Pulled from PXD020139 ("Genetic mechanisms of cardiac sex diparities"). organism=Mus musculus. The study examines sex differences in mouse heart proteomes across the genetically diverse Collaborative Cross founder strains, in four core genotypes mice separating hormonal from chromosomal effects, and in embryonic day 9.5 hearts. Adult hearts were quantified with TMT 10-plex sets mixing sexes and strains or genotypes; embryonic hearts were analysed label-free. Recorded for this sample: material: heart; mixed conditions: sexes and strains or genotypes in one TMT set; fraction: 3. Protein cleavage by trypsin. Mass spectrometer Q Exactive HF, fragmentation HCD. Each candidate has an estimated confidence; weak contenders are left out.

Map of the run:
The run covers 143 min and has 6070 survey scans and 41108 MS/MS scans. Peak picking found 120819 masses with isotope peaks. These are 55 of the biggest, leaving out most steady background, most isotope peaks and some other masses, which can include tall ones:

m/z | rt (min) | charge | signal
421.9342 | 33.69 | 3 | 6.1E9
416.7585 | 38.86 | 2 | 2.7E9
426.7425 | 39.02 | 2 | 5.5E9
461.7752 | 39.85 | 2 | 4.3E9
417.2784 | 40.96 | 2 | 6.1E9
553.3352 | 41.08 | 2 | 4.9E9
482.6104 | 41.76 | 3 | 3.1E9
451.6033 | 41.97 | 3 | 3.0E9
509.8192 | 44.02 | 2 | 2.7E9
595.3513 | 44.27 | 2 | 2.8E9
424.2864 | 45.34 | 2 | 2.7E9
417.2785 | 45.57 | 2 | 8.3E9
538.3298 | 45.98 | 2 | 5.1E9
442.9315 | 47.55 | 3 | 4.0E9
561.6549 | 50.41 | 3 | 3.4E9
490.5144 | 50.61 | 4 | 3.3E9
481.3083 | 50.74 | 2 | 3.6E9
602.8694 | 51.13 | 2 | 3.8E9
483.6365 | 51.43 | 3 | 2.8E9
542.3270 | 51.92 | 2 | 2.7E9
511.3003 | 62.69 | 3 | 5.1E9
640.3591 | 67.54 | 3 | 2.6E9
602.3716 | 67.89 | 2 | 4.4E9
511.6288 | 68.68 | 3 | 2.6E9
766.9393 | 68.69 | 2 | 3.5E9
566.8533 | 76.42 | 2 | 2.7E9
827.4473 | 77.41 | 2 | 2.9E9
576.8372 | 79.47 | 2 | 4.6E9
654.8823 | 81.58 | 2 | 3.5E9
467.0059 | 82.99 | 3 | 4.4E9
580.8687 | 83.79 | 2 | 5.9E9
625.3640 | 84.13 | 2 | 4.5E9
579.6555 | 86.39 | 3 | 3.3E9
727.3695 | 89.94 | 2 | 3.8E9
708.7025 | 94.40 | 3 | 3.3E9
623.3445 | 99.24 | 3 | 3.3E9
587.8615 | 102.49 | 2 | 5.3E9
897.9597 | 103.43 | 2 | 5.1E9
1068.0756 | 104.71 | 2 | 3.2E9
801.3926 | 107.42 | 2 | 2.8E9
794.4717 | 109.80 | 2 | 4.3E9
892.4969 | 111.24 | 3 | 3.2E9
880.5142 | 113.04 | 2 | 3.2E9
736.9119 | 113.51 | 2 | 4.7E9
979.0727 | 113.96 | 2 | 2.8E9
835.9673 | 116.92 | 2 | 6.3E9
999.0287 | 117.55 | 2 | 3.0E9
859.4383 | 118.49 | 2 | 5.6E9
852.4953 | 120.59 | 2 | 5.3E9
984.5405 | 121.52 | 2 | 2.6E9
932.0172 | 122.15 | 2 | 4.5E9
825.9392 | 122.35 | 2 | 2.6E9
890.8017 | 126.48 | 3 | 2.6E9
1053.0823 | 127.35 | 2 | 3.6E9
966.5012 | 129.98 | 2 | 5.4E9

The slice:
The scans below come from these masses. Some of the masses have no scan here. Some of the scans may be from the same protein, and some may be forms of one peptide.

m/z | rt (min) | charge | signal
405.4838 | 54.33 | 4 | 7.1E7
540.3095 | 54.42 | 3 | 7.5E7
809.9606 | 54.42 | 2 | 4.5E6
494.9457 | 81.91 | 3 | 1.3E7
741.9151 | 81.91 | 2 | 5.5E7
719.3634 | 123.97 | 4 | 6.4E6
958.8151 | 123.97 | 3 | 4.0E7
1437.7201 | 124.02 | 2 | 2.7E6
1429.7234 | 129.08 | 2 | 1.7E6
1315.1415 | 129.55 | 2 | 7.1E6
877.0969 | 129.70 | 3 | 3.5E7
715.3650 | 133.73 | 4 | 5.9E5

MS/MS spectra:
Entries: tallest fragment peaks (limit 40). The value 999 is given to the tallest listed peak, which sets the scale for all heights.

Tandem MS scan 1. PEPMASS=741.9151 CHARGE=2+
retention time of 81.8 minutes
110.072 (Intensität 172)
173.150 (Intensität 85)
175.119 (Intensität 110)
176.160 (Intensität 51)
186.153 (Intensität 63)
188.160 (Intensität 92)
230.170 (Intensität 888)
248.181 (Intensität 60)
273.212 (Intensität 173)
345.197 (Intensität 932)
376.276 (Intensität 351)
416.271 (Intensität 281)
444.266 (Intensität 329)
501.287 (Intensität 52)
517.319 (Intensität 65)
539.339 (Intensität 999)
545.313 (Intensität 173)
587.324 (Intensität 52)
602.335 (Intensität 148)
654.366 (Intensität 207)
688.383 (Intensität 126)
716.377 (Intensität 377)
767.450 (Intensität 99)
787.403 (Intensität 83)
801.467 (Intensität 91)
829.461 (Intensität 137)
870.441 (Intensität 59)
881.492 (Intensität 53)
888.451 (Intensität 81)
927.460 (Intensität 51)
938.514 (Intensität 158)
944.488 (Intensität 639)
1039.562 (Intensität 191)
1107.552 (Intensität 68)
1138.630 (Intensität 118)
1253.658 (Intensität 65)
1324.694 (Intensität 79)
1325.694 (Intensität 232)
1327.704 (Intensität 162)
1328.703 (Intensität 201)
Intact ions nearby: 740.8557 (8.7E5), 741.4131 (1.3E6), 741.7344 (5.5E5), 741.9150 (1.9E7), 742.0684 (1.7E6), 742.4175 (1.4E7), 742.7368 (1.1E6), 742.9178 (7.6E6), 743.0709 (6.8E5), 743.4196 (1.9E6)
Ions assigned: 376.276 y1+ +K(tmt), 539.339 y2+ +Y, 654.366 y3+ +D, 767.450 y4+ +L, 881.492 y5+ +N, 938.514 y6+ +G, 1039.562 y7+ +T, 1138.630 y8+ +V, 345.197 b1+ +(tmt)-D, 444.266 b2+ +V, 545.313 b3+ +T, 602.335 b4+ +G, 716.377 b5+ +N, 829.461 b6+ +L, 944.488 b7+ +D, 1107.552 b8+ +Y, 927.460 b7-NH3+, 416.271 a2+, 517.319 a3+, 688.383 a5+, 801.467 a6+, 230.170 intact tag
Candidate sequences:
1. (tmt)-DVTGNLDYK(tmt) | 99%
Source protein: Myosin regulatory light chain 2, ventricular/cardiac muscle isoform (Myl2, P51667)

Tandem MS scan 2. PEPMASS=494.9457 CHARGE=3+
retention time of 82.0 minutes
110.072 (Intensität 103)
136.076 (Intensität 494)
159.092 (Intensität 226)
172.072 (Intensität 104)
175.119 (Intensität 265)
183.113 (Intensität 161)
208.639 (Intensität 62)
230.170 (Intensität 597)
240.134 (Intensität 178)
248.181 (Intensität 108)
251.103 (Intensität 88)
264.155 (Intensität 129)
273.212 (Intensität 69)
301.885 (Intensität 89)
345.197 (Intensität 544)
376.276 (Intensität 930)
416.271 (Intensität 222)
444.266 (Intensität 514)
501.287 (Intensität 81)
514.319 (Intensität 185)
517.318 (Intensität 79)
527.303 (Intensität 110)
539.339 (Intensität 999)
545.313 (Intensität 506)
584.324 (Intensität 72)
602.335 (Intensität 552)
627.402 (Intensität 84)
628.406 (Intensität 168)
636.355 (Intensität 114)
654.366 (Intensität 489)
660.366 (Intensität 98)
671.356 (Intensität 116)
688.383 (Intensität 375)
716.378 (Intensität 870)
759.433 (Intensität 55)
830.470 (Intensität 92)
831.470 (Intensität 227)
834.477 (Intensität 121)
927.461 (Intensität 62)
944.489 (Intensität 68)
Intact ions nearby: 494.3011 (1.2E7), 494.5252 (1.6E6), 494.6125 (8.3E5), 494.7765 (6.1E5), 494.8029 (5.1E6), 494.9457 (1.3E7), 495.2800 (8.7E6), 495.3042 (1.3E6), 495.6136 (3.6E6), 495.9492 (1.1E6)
Same neutral mass as scan 1, at another charge and at about the same time. The peaks in common include that scan's b2+, b3+, b4+, b5+, b7+, y1+, y2+ and y3+.
Ions assigned: 376.276 y1+ +K(tmt), 539.339 y2+ +Y, 654.366 y3+ +D, 345.197 b1+ +(tmt)-D, 444.266 b2+ +V, 545.313 b3+ +T, 602.335 b4+ +G, 716.378 b5+ +N, 944.489 b7+ +LD, 636.355 y3-H2O+, 527.303 b3-H2O+, 584.324 b4-H2O+, 927.461 b7-NH3+, 416.271 a2+, 517.318 a3+, 688.383 a5+, 172.072 GN internal, 136.076 immonium Y, 230.170 intact tag
Candidate sequences:
1. (tmt)-DVTGNLDYK(tmt) | 99%
Source protein: Myosin regulatory light chain 2, ventricular/cardiac muscle isoform (Myl2, P51667)

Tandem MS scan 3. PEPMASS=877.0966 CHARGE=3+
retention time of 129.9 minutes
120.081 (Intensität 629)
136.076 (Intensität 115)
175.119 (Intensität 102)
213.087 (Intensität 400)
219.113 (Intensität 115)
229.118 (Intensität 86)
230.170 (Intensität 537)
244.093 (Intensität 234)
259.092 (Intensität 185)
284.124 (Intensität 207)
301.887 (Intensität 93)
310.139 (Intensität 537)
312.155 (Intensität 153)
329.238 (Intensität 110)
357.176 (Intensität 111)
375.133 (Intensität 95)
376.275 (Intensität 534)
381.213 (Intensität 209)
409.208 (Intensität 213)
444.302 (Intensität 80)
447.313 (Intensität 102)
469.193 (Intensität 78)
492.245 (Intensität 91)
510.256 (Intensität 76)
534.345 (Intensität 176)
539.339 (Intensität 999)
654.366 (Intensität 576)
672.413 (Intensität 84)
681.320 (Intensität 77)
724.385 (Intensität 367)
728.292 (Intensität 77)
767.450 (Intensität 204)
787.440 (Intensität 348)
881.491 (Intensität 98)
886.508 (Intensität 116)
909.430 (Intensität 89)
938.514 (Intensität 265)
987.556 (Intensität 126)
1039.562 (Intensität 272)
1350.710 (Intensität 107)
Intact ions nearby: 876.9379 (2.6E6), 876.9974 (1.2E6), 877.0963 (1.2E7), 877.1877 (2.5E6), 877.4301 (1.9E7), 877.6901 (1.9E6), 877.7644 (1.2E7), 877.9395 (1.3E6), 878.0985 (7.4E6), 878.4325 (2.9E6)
Relative to scan 1, this peptide measures about 1146.45 Da heavier. The peaks in common include scan 1's y1+, y2+, y3+, y4+, y5+, y6+ and y7+.
Ions assigned: 376.275 y1+ +K(tmt), 539.339 y2+ +Y, 654.366 y3+ +D, 767.450 y4+ +L, 881.491 y5+ +N, 938.514 y6+ +G, 1039.562 y7+ +T, 1350.710 y10+ +PDV, 724.385 y11++ +P, 259.092 b2+ +EE, 469.193 b4-H2O+, 728.292 b6-H2O+, 213.087 PD internal, 219.113 FA internal, 229.118 ID internal, 244.093 DQ internal, 310.139 PPD internal, 312.155 PDV internal, 357.176 IDQ internal, 375.133 DQM internal, 409.208 PPDV internal, 510.256 PPDVT internal, 120.081 immonium F, 136.076 immonium Y, 230.170 intact tag
Candidate sequences:
1. EEIDQMFAAFPPDVTGNLDYK(tmt) | 99%
Source protein: Myosin regulatory light chain 2, ventricular/cardiac muscle isoform (Myl2, P51667)

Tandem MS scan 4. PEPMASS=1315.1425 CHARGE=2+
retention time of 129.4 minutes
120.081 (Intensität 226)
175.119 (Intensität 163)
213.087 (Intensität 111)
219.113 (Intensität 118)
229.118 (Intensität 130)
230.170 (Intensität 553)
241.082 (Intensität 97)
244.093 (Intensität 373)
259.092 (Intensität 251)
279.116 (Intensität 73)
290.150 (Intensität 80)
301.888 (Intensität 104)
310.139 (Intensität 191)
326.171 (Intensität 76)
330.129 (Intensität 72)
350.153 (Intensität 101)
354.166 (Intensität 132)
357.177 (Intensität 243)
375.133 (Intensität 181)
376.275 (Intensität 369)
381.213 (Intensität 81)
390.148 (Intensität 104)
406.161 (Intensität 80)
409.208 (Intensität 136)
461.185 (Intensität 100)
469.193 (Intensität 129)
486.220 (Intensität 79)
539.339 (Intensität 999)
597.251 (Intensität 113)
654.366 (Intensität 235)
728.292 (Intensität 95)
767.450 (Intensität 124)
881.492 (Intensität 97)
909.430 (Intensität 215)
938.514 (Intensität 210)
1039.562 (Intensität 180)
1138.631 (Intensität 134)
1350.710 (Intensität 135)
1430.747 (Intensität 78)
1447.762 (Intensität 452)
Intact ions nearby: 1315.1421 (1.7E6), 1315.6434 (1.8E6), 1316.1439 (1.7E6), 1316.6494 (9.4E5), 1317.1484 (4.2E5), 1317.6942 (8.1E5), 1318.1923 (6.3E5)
Same neutral mass as scan 3, at another charge and at about the same time. The peaks in common include scan 3's y1+, y2+, y3+, y4+, y5+, y6+, y7+ and y10+.
Ions assigned: 376.275 y1+ +K(tmt), 539.339 y2+ +Y, 654.366 y3+ +D, 767.450 y4+ +L, 881.492 y5+ +N, 938.514 y6+ +G, 1039.562 y7+ +T, 1138.631 y8+ +V, 1350.710 y10+ +PD, 1447.762 y11+ +P, 259.092 b2+ +EE, 1430.747 y11-NH3+, 241.082 b2-H2O+, 354.166 b3-H2O+, 469.193 b4-H2O+, 597.251 b5-H2O+, 728.292 b6-H2O+, 213.087 PD internal, 219.113 FA internal, 229.118 ID internal, 244.093 DQ internal, 279.116 MF internal, 290.150 FAA internal, 310.139 PPD internal, 350.153 MFA internal, 357.177 IDQ internal, 375.133 DQM internal, 409.208 PPDV internal, 486.220 EIDQ internal, 120.081 immonium F, 230.170 intact tag
Candidate sequences:
1. EEIDQMFAAFPPDVTGNLDYK(tmt) | 99%
Source protein: Myosin regulatory light chain 2, ventricular/cardiac muscle isoform (Myl2, P51667)

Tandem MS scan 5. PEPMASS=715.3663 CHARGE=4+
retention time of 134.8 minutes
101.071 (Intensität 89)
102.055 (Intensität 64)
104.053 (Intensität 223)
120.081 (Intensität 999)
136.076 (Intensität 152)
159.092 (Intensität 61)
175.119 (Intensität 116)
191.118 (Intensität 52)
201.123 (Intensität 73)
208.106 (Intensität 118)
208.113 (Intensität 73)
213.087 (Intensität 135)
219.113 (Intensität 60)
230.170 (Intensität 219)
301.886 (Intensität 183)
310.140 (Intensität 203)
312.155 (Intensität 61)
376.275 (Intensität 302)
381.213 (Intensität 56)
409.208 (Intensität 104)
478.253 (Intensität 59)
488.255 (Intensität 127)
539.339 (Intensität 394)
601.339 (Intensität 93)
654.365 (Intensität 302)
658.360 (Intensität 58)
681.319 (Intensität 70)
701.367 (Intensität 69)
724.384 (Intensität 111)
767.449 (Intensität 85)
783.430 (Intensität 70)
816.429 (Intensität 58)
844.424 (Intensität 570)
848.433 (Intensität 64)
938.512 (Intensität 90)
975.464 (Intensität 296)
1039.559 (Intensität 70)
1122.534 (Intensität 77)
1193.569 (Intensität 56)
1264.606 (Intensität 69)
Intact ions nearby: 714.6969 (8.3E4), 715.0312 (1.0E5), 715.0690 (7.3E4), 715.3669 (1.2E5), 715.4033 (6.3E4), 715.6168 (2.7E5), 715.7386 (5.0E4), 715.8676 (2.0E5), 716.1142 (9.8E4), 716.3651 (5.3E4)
Against scan 4, the neutral mass is about 229.17 Da heavier. Recurring here: scan 4's y1+, y2+, y3+, y4+, y6+ and y7+. Moved by the same mass: scan 4's b2+ to 488.255.
Ions assigned: 376.275 y1+ +K(tmt), 539.339 y2+ +Y, 654.365 y3+ +D, 767.449 y4+ +L, 938.512 y6+ +GN, 1039.559 y7+ +T, 724.384 y11++, 488.255 b2+ +(tmt)-EE, 601.339 b3+ +I, 844.424 b5+ +DQ, 975.464 b6+ +M, 1122.534 b7+ +F, 1193.569 b8+ +A, 1264.606 b9+ +A, 816.429 a5+, 191.118 FA-CO internal, 201.123 VT internal, 213.087 PD internal, 219.113 FA internal, 310.140 PPD internal, 312.155 PDV internal, 409.208 PPDV internal, 101.071 immonium Q, 102.055 immonium E, 104.053 immonium M, 120.081 immonium F, 136.076 immonium Y, 230.170 intact tag
Candidate sequences:
1. (tmt)-EEIDQMFAAFPPDVTGNLDYK(tmt) | 99%
Source protein: Myosin regulatory light chain 2, ventricular/cardiac muscle isoform (Myl2, P51667)

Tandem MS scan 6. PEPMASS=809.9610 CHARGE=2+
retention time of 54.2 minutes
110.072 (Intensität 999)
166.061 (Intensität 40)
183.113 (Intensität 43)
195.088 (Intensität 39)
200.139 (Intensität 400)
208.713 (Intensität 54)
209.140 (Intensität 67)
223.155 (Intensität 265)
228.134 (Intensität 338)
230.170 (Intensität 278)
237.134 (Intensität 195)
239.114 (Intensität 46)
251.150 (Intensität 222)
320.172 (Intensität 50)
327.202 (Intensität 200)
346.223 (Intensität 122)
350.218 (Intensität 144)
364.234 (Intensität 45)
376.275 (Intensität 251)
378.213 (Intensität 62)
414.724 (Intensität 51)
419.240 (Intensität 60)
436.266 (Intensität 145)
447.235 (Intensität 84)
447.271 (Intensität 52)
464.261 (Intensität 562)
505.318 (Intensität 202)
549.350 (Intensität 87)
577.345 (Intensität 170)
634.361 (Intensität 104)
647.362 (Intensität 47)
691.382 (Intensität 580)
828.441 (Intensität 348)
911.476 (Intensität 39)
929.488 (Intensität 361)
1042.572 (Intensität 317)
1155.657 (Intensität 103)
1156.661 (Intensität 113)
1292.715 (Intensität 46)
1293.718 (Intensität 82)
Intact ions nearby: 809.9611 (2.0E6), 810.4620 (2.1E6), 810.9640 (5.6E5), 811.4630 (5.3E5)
Ions assigned: 376.275 y1+ +K(tmt), 505.318 y2+ +E, 634.361 y3+ +E, 691.382 y4+ +G, 828.441 y5+ +H, 929.488 y6+ +T, 1042.572 y7+ +I, 1155.657 y8+ +I, 1292.715 y9+ +H, 228.134 b2+ +NL, 327.202 b3+ +V, 464.261 b4+ +H, 577.345 b5+ +I, 911.476 y6-H2O+, 447.235 b4-NH3+, 200.139 a2+, 436.266 a4+, 549.350 a5+, 195.088 HG internal, 209.140 VH-CO internal, 223.155 HI-CO internal, 237.134 VH internal, 239.114 TH internal, 251.150 HI internal, 350.218 LVH internal, 364.234 HII internal, 110.072 immonium H, 230.170 intact tag, 1156.661 y8+ 13C
Candidate sequences:
1. NLVHIITHGEEK(tmt) | 99%
Source protein: Myosin regulatory light chain 2, ventricular/cardiac muscle isoform (Myl2, P51667)

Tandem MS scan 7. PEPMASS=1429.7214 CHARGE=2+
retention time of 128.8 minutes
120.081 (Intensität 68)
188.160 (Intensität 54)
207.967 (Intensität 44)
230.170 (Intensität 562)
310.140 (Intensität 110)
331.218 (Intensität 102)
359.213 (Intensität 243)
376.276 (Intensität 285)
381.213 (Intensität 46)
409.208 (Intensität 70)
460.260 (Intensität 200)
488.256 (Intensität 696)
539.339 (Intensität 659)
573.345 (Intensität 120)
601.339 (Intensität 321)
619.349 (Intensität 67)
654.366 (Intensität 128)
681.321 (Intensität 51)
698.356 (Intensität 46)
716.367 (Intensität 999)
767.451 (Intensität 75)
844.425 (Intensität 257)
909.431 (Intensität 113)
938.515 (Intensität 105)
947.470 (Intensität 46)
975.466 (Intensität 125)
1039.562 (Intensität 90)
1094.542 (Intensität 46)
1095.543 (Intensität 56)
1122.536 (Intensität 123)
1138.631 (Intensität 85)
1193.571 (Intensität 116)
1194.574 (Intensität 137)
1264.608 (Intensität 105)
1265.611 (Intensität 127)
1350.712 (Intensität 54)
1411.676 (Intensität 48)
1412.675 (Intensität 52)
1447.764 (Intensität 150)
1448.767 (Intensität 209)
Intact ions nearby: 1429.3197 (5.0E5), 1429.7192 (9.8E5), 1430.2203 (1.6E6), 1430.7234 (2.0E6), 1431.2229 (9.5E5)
Same neutral mass as scan 5, in a different charge state, but 6 min earlier. Recurring here: that scan's b8+, b9+, y1+, y2+, y3+, y4+, y6+ and y7+.
Ions assigned: 376.276 y1+ +K(tmt), 539.339 y2+ +Y, 654.366 y3+ +D, 767.451 y4+ +L, 938.515 y6+ +GN, 1039.562 y7+ +T, 1138.631 y8+ +V, 1350.712 y10+ +PD, 1447.764 y11+ +P, 359.213 b1+ +(tmt)-E, 488.256 b2+ +E, 601.339 b3+ +I, 716.367 b4+ +D, 844.425 b5+ +Q, 975.466 b6+ +M, 1122.536 b7+ +F, 1193.571 b8+ +A, 1264.608 b9+ +A, 1411.676 b10+ +F, 698.356 b4-H2O+, 331.218 a1+, 460.260 a2+, 573.345 a3+, 947.470 a6+, 1094.542 a7+, 310.140 PPD internal, 409.208 PPDV internal, 120.081 immonium F, 230.170 intact tag, 1095.543 a7+ 13C, 1194.574 b8+ 13C, 1265.611 b9+ 13C, 1412.675 b10+ 13C, 1448.767 y11+ 13C
Candidate sequences:
1. (tmt)-EEIDQMFAAFPPDVTGNLDYK(tmt) | 99%
Source protein: Myosin regulatory light chain 2, ventricular/cardiac muscle isoform (Myl2, P51667)

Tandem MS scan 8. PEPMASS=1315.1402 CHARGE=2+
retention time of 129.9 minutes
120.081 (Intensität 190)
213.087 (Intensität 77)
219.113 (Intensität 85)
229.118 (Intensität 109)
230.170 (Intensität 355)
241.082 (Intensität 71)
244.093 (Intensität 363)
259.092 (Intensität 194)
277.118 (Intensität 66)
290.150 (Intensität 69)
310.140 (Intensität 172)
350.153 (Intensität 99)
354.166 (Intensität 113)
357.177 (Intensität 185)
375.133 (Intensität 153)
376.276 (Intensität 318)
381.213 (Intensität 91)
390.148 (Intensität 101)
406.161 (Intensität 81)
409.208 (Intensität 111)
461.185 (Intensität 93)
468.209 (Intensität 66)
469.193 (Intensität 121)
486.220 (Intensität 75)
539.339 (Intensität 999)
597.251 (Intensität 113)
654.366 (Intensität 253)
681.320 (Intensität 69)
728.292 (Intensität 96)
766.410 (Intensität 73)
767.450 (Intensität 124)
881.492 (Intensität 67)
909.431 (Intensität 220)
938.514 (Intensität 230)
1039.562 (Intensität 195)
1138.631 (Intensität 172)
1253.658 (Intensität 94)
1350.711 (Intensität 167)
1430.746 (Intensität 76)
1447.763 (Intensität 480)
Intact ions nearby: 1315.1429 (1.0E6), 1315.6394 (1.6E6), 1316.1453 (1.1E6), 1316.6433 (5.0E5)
The same neutral mass as scan 3, in a different charge state and at about the same time. Shared peaks include scan 3's y1+, y2+, y3+, y4+, y5+, y6+, y7+ and y10+.
Ions assigned: 376.276 y1+ +K(tmt), 539.339 y2+ +Y, 654.366 y3+ +D, 767.450 y4+ +L, 881.492 y5+ +N, 938.514 y6+ +G, 1039.562 y7+ +T, 1138.631 y8+ +V, 1253.658 y9+ +D, 1350.711 y10+ +P, 1447.763 y11+ +P, 259.092 b2+ +EE, 1430.746 y11-NH3+, 241.082 b2-H2O+, 354.166 b3-H2O+, 469.193 b4-H2O+, 597.251 b5-H2O+, 728.292 b6-H2O+, 213.087 PD internal, 219.113 FA internal, 229.118 ID internal, 244.093 DQ internal, 290.150 FAA internal, 310.140 PPD internal, 350.153 MFA internal, 357.177 IDQ internal, 375.133 DQM internal, 409.208 PPDV internal, 486.220 EIDQ internal, 120.081 immonium F, 230.170 intact tag
Candidate sequences:
1. EEIDQMFAAFPPDVTGNLDYK(tmt) | 99%
Source protein: Myosin regulatory light chain 2, ventricular/cardiac muscle isoform (Myl2, P51667)

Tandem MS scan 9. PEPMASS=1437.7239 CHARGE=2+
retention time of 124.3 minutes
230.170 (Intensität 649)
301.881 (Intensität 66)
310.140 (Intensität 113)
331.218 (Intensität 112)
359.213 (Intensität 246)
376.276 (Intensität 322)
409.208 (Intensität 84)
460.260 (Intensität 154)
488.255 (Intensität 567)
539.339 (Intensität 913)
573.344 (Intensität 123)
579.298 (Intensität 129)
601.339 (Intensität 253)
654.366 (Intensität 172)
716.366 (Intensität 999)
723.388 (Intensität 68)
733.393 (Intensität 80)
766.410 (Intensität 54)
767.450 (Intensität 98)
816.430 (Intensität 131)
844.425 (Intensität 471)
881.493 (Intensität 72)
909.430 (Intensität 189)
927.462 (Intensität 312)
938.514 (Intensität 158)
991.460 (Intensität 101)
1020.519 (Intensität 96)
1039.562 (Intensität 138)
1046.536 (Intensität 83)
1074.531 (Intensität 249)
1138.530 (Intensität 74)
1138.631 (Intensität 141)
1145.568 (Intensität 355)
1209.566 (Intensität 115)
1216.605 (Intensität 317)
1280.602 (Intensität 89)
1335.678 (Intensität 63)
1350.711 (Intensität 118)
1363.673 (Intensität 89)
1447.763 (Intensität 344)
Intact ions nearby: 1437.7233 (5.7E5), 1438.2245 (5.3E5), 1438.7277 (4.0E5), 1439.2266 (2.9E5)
Relative to scan 5, this peptide measures about 16.00 Da heavier. The peaks in common include scan 5's b3+, b5+, y1+, y2+, y3+, y4+, y6+ and y7+. Moved by the same mass: that scan's b6+ to 991.460, b7+ to 1138.530, b8+ to 1209.566, b9+ to 1280.602.
Ions assigned: 376.276 y1+ +K(tmt), 539.339 y2+ +Y, 654.366 y3+ +D, 767.450 y4+ +L, 881.493 y5+ +N, 938.514 y6+ +G, 1039.562 y7+ +T, 1138.631 y8+ +V, 1350.711 y10+ +PD, 1447.763 y11+ +P, 359.213 b1+ +(tmt)-E, 488.255 b2+ +E, 601.339 b3+ +I, 716.366 b4+ +D, 844.425 b5+ +Q, 991.460 b6+ +M(ox), 1138.530 b7+ +F, 1209.566 b8+ +A, 1280.602 b9+ +A, 927.462 b6-CH4SO+, 1074.531 b7-CH4SO+, 1145.568 b8-CH4SO+, 1216.605 b9-CH4SO+, 1363.673 b10-CH4SO+, 331.218 a1+, 460.260 a2+, 573.344 a3+, 816.430 a5+, 310.140 PPD internal, 409.208 PPDV internal, 230.170 intact tag
Candidate sequences:
1. (tmt)-EEIDQM(ox)FAAFPPDVTGNLDYK(tmt) | 99%
Source protein: Myosin regulatory light chain 2, ventricular/cardiac muscle isoform (Myl2, P51667)

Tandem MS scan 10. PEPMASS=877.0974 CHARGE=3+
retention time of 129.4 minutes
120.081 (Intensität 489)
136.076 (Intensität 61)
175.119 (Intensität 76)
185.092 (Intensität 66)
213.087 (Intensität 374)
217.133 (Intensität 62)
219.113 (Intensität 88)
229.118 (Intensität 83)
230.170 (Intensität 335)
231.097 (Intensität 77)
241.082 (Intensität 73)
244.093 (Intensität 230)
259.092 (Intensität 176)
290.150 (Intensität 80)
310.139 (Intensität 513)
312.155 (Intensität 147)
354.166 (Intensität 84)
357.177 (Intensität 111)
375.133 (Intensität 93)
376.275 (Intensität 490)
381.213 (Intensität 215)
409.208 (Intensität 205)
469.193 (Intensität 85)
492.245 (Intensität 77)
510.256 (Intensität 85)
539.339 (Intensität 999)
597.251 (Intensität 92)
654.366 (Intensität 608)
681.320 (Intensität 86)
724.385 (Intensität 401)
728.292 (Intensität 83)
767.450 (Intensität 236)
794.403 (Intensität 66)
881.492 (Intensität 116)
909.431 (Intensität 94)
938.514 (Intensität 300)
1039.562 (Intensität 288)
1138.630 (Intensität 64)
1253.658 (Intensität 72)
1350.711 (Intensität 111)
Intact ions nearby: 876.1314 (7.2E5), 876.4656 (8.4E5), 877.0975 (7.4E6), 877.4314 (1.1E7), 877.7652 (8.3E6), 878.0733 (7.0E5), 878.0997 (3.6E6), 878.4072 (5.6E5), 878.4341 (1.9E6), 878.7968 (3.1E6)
The same neutral mass as scan 4, at another charge and at about the same time. Shared peaks include scan 4's y2+, y3+, y4+, y5+, y6+, y7+, y8+ and y10+.
Ions assigned: 376.275 y1+ +K(tmt), 539.339 y2+ +Y, 654.366 y3+ +D, 767.450 y4+ +L, 881.492 y5+ +N, 938.514 y6+ +G, 1039.562 y7+ +T, 1138.630 y8+ +V, 1253.658 y9+ +D, 1350.711 y10+ +P, 724.385 y11++ +P, 259.092 b2+ +EE, 241.082 b2-H2O+, 354.166 b3-H2O+, 469.193 b4-H2O+, 597.251 b5-H2O+, 728.292 b6-H2O+, 231.097 a2+, 185.092 PD-CO internal, 213.087 PD internal, 219.113 FA internal, 229.118 ID internal, 244.093 DQ internal, 290.150 FAA internal, 310.139 PPD internal, 312.155 PDV internal, 357.177 IDQ internal, 375.133 DQM internal, 409.208 PPDV internal, 510.256 PPDVT internal, 120.081 immonium F, 136.076 immonium Y, 230.170 intact tag
Candidate sequences:
1. EEIDQMFAAFPPDVTGNLDYK(tmt) | 99%
Source protein: Myosin regulatory light chain 2, ventricular/cardiac muscle isoform (Myl2, P51667)

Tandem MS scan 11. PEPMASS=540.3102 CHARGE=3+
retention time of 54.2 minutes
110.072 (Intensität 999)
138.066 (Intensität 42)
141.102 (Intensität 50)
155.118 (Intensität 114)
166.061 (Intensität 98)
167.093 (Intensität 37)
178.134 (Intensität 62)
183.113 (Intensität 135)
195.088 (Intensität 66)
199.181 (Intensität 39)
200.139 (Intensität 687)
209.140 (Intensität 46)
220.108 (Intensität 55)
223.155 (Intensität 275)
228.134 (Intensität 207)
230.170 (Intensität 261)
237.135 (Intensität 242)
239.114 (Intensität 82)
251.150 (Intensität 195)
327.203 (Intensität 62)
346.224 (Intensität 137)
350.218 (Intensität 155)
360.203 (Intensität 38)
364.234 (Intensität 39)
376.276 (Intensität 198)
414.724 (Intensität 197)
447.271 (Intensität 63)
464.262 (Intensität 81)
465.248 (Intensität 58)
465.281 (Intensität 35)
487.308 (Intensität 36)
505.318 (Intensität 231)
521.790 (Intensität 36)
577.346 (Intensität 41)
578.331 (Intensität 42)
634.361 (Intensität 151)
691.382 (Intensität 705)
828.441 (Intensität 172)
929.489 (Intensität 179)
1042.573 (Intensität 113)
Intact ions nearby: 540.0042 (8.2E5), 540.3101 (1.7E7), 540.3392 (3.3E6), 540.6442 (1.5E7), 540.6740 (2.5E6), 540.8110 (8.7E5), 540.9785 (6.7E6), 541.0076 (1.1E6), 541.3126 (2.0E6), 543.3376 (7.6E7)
The same neutral mass as scan 6, in a different charge state and at about the same time. Shared peaks include that scan's b5+, y1+, y2+, y3+, y4+, y5+, y6+ and y7+.
Ions assigned: 376.276 y1+ +K(tmt), 505.318 y2+ +E, 634.361 y3+ +E, 691.382 y4+ +G, 828.441 y5+ +H, 414.724 y5++, 929.489 y6+ +T, 465.248 y6++, 1042.573 y7+ +I, 521.790 y7++, 578.331 y8++ +I, 228.134 b2+ +NL, 327.203 b3+ +V, 464.262 b4+ +H, 577.346 b5+ +I, 487.308 y2-H2O+, 200.139 a2+, 167.093 HG-CO internal, 195.088 HG internal, 209.140 VH-CO internal, 223.155 HI-CO internal, 237.135 VH internal, 239.114 TH internal, 251.150 HI internal, 350.218 LVH internal, 364.234 HII internal, 465.281 HIIT internal, 110.072 immonium H, 230.170 intact tag
Candidate sequences:
1. NLVHIITHGEEK(tmt) | 99%
Source protein: Myosin regulatory light chain 2, ventricular/cardiac muscle isoform (Myl2, P51667)

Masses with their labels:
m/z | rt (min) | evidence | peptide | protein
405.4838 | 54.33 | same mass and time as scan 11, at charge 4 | NLVHIITHGEEK(tmt) | Myl2
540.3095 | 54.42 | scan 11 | NLVHIITHGEEK(tmt) | Myl2
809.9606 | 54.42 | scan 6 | NLVHIITHGEEK(tmt) | Myl2
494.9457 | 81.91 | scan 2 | (tmt)-DVTGNLDYK(tmt) | Myl2
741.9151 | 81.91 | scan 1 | (tmt)-DVTGNLDYK(tmt) | Myl2
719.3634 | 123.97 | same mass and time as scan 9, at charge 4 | (tmt)-EEIDQM(ox)FAAFPPDVTGNLDYK(tmt) | Myl2
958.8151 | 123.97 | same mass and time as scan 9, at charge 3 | (tmt)-EEIDQM(ox)FAAFPPDVTGNLDYK(tmt) | Myl2
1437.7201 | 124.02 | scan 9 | (tmt)-EEIDQM(ox)FAAFPPDVTGNLDYK(tmt) | Myl2
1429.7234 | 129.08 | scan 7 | (tmt)-EEIDQMFAAFPPDVTGNLDYK(tmt) | Myl2
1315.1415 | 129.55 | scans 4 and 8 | EEIDQMFAAFPPDVTGNLDYK(tmt) | Myl2
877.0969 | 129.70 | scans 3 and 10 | EEIDQMFAAFPPDVTGNLDYK(tmt) | Myl2
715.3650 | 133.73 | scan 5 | (tmt)-EEIDQMFAAFPPDVTGNLDYK(tmt) | Myl2

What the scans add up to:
- Scans 1, 2, 3, 4, 5, 6, 7, 8, 9, 10 and 11: 3 peptides of Myosin regulatory light chain 2, ventricular/cardiac muscle isoform (Myl2, P51667). These scans cover residues 133-165 of its 166 residues.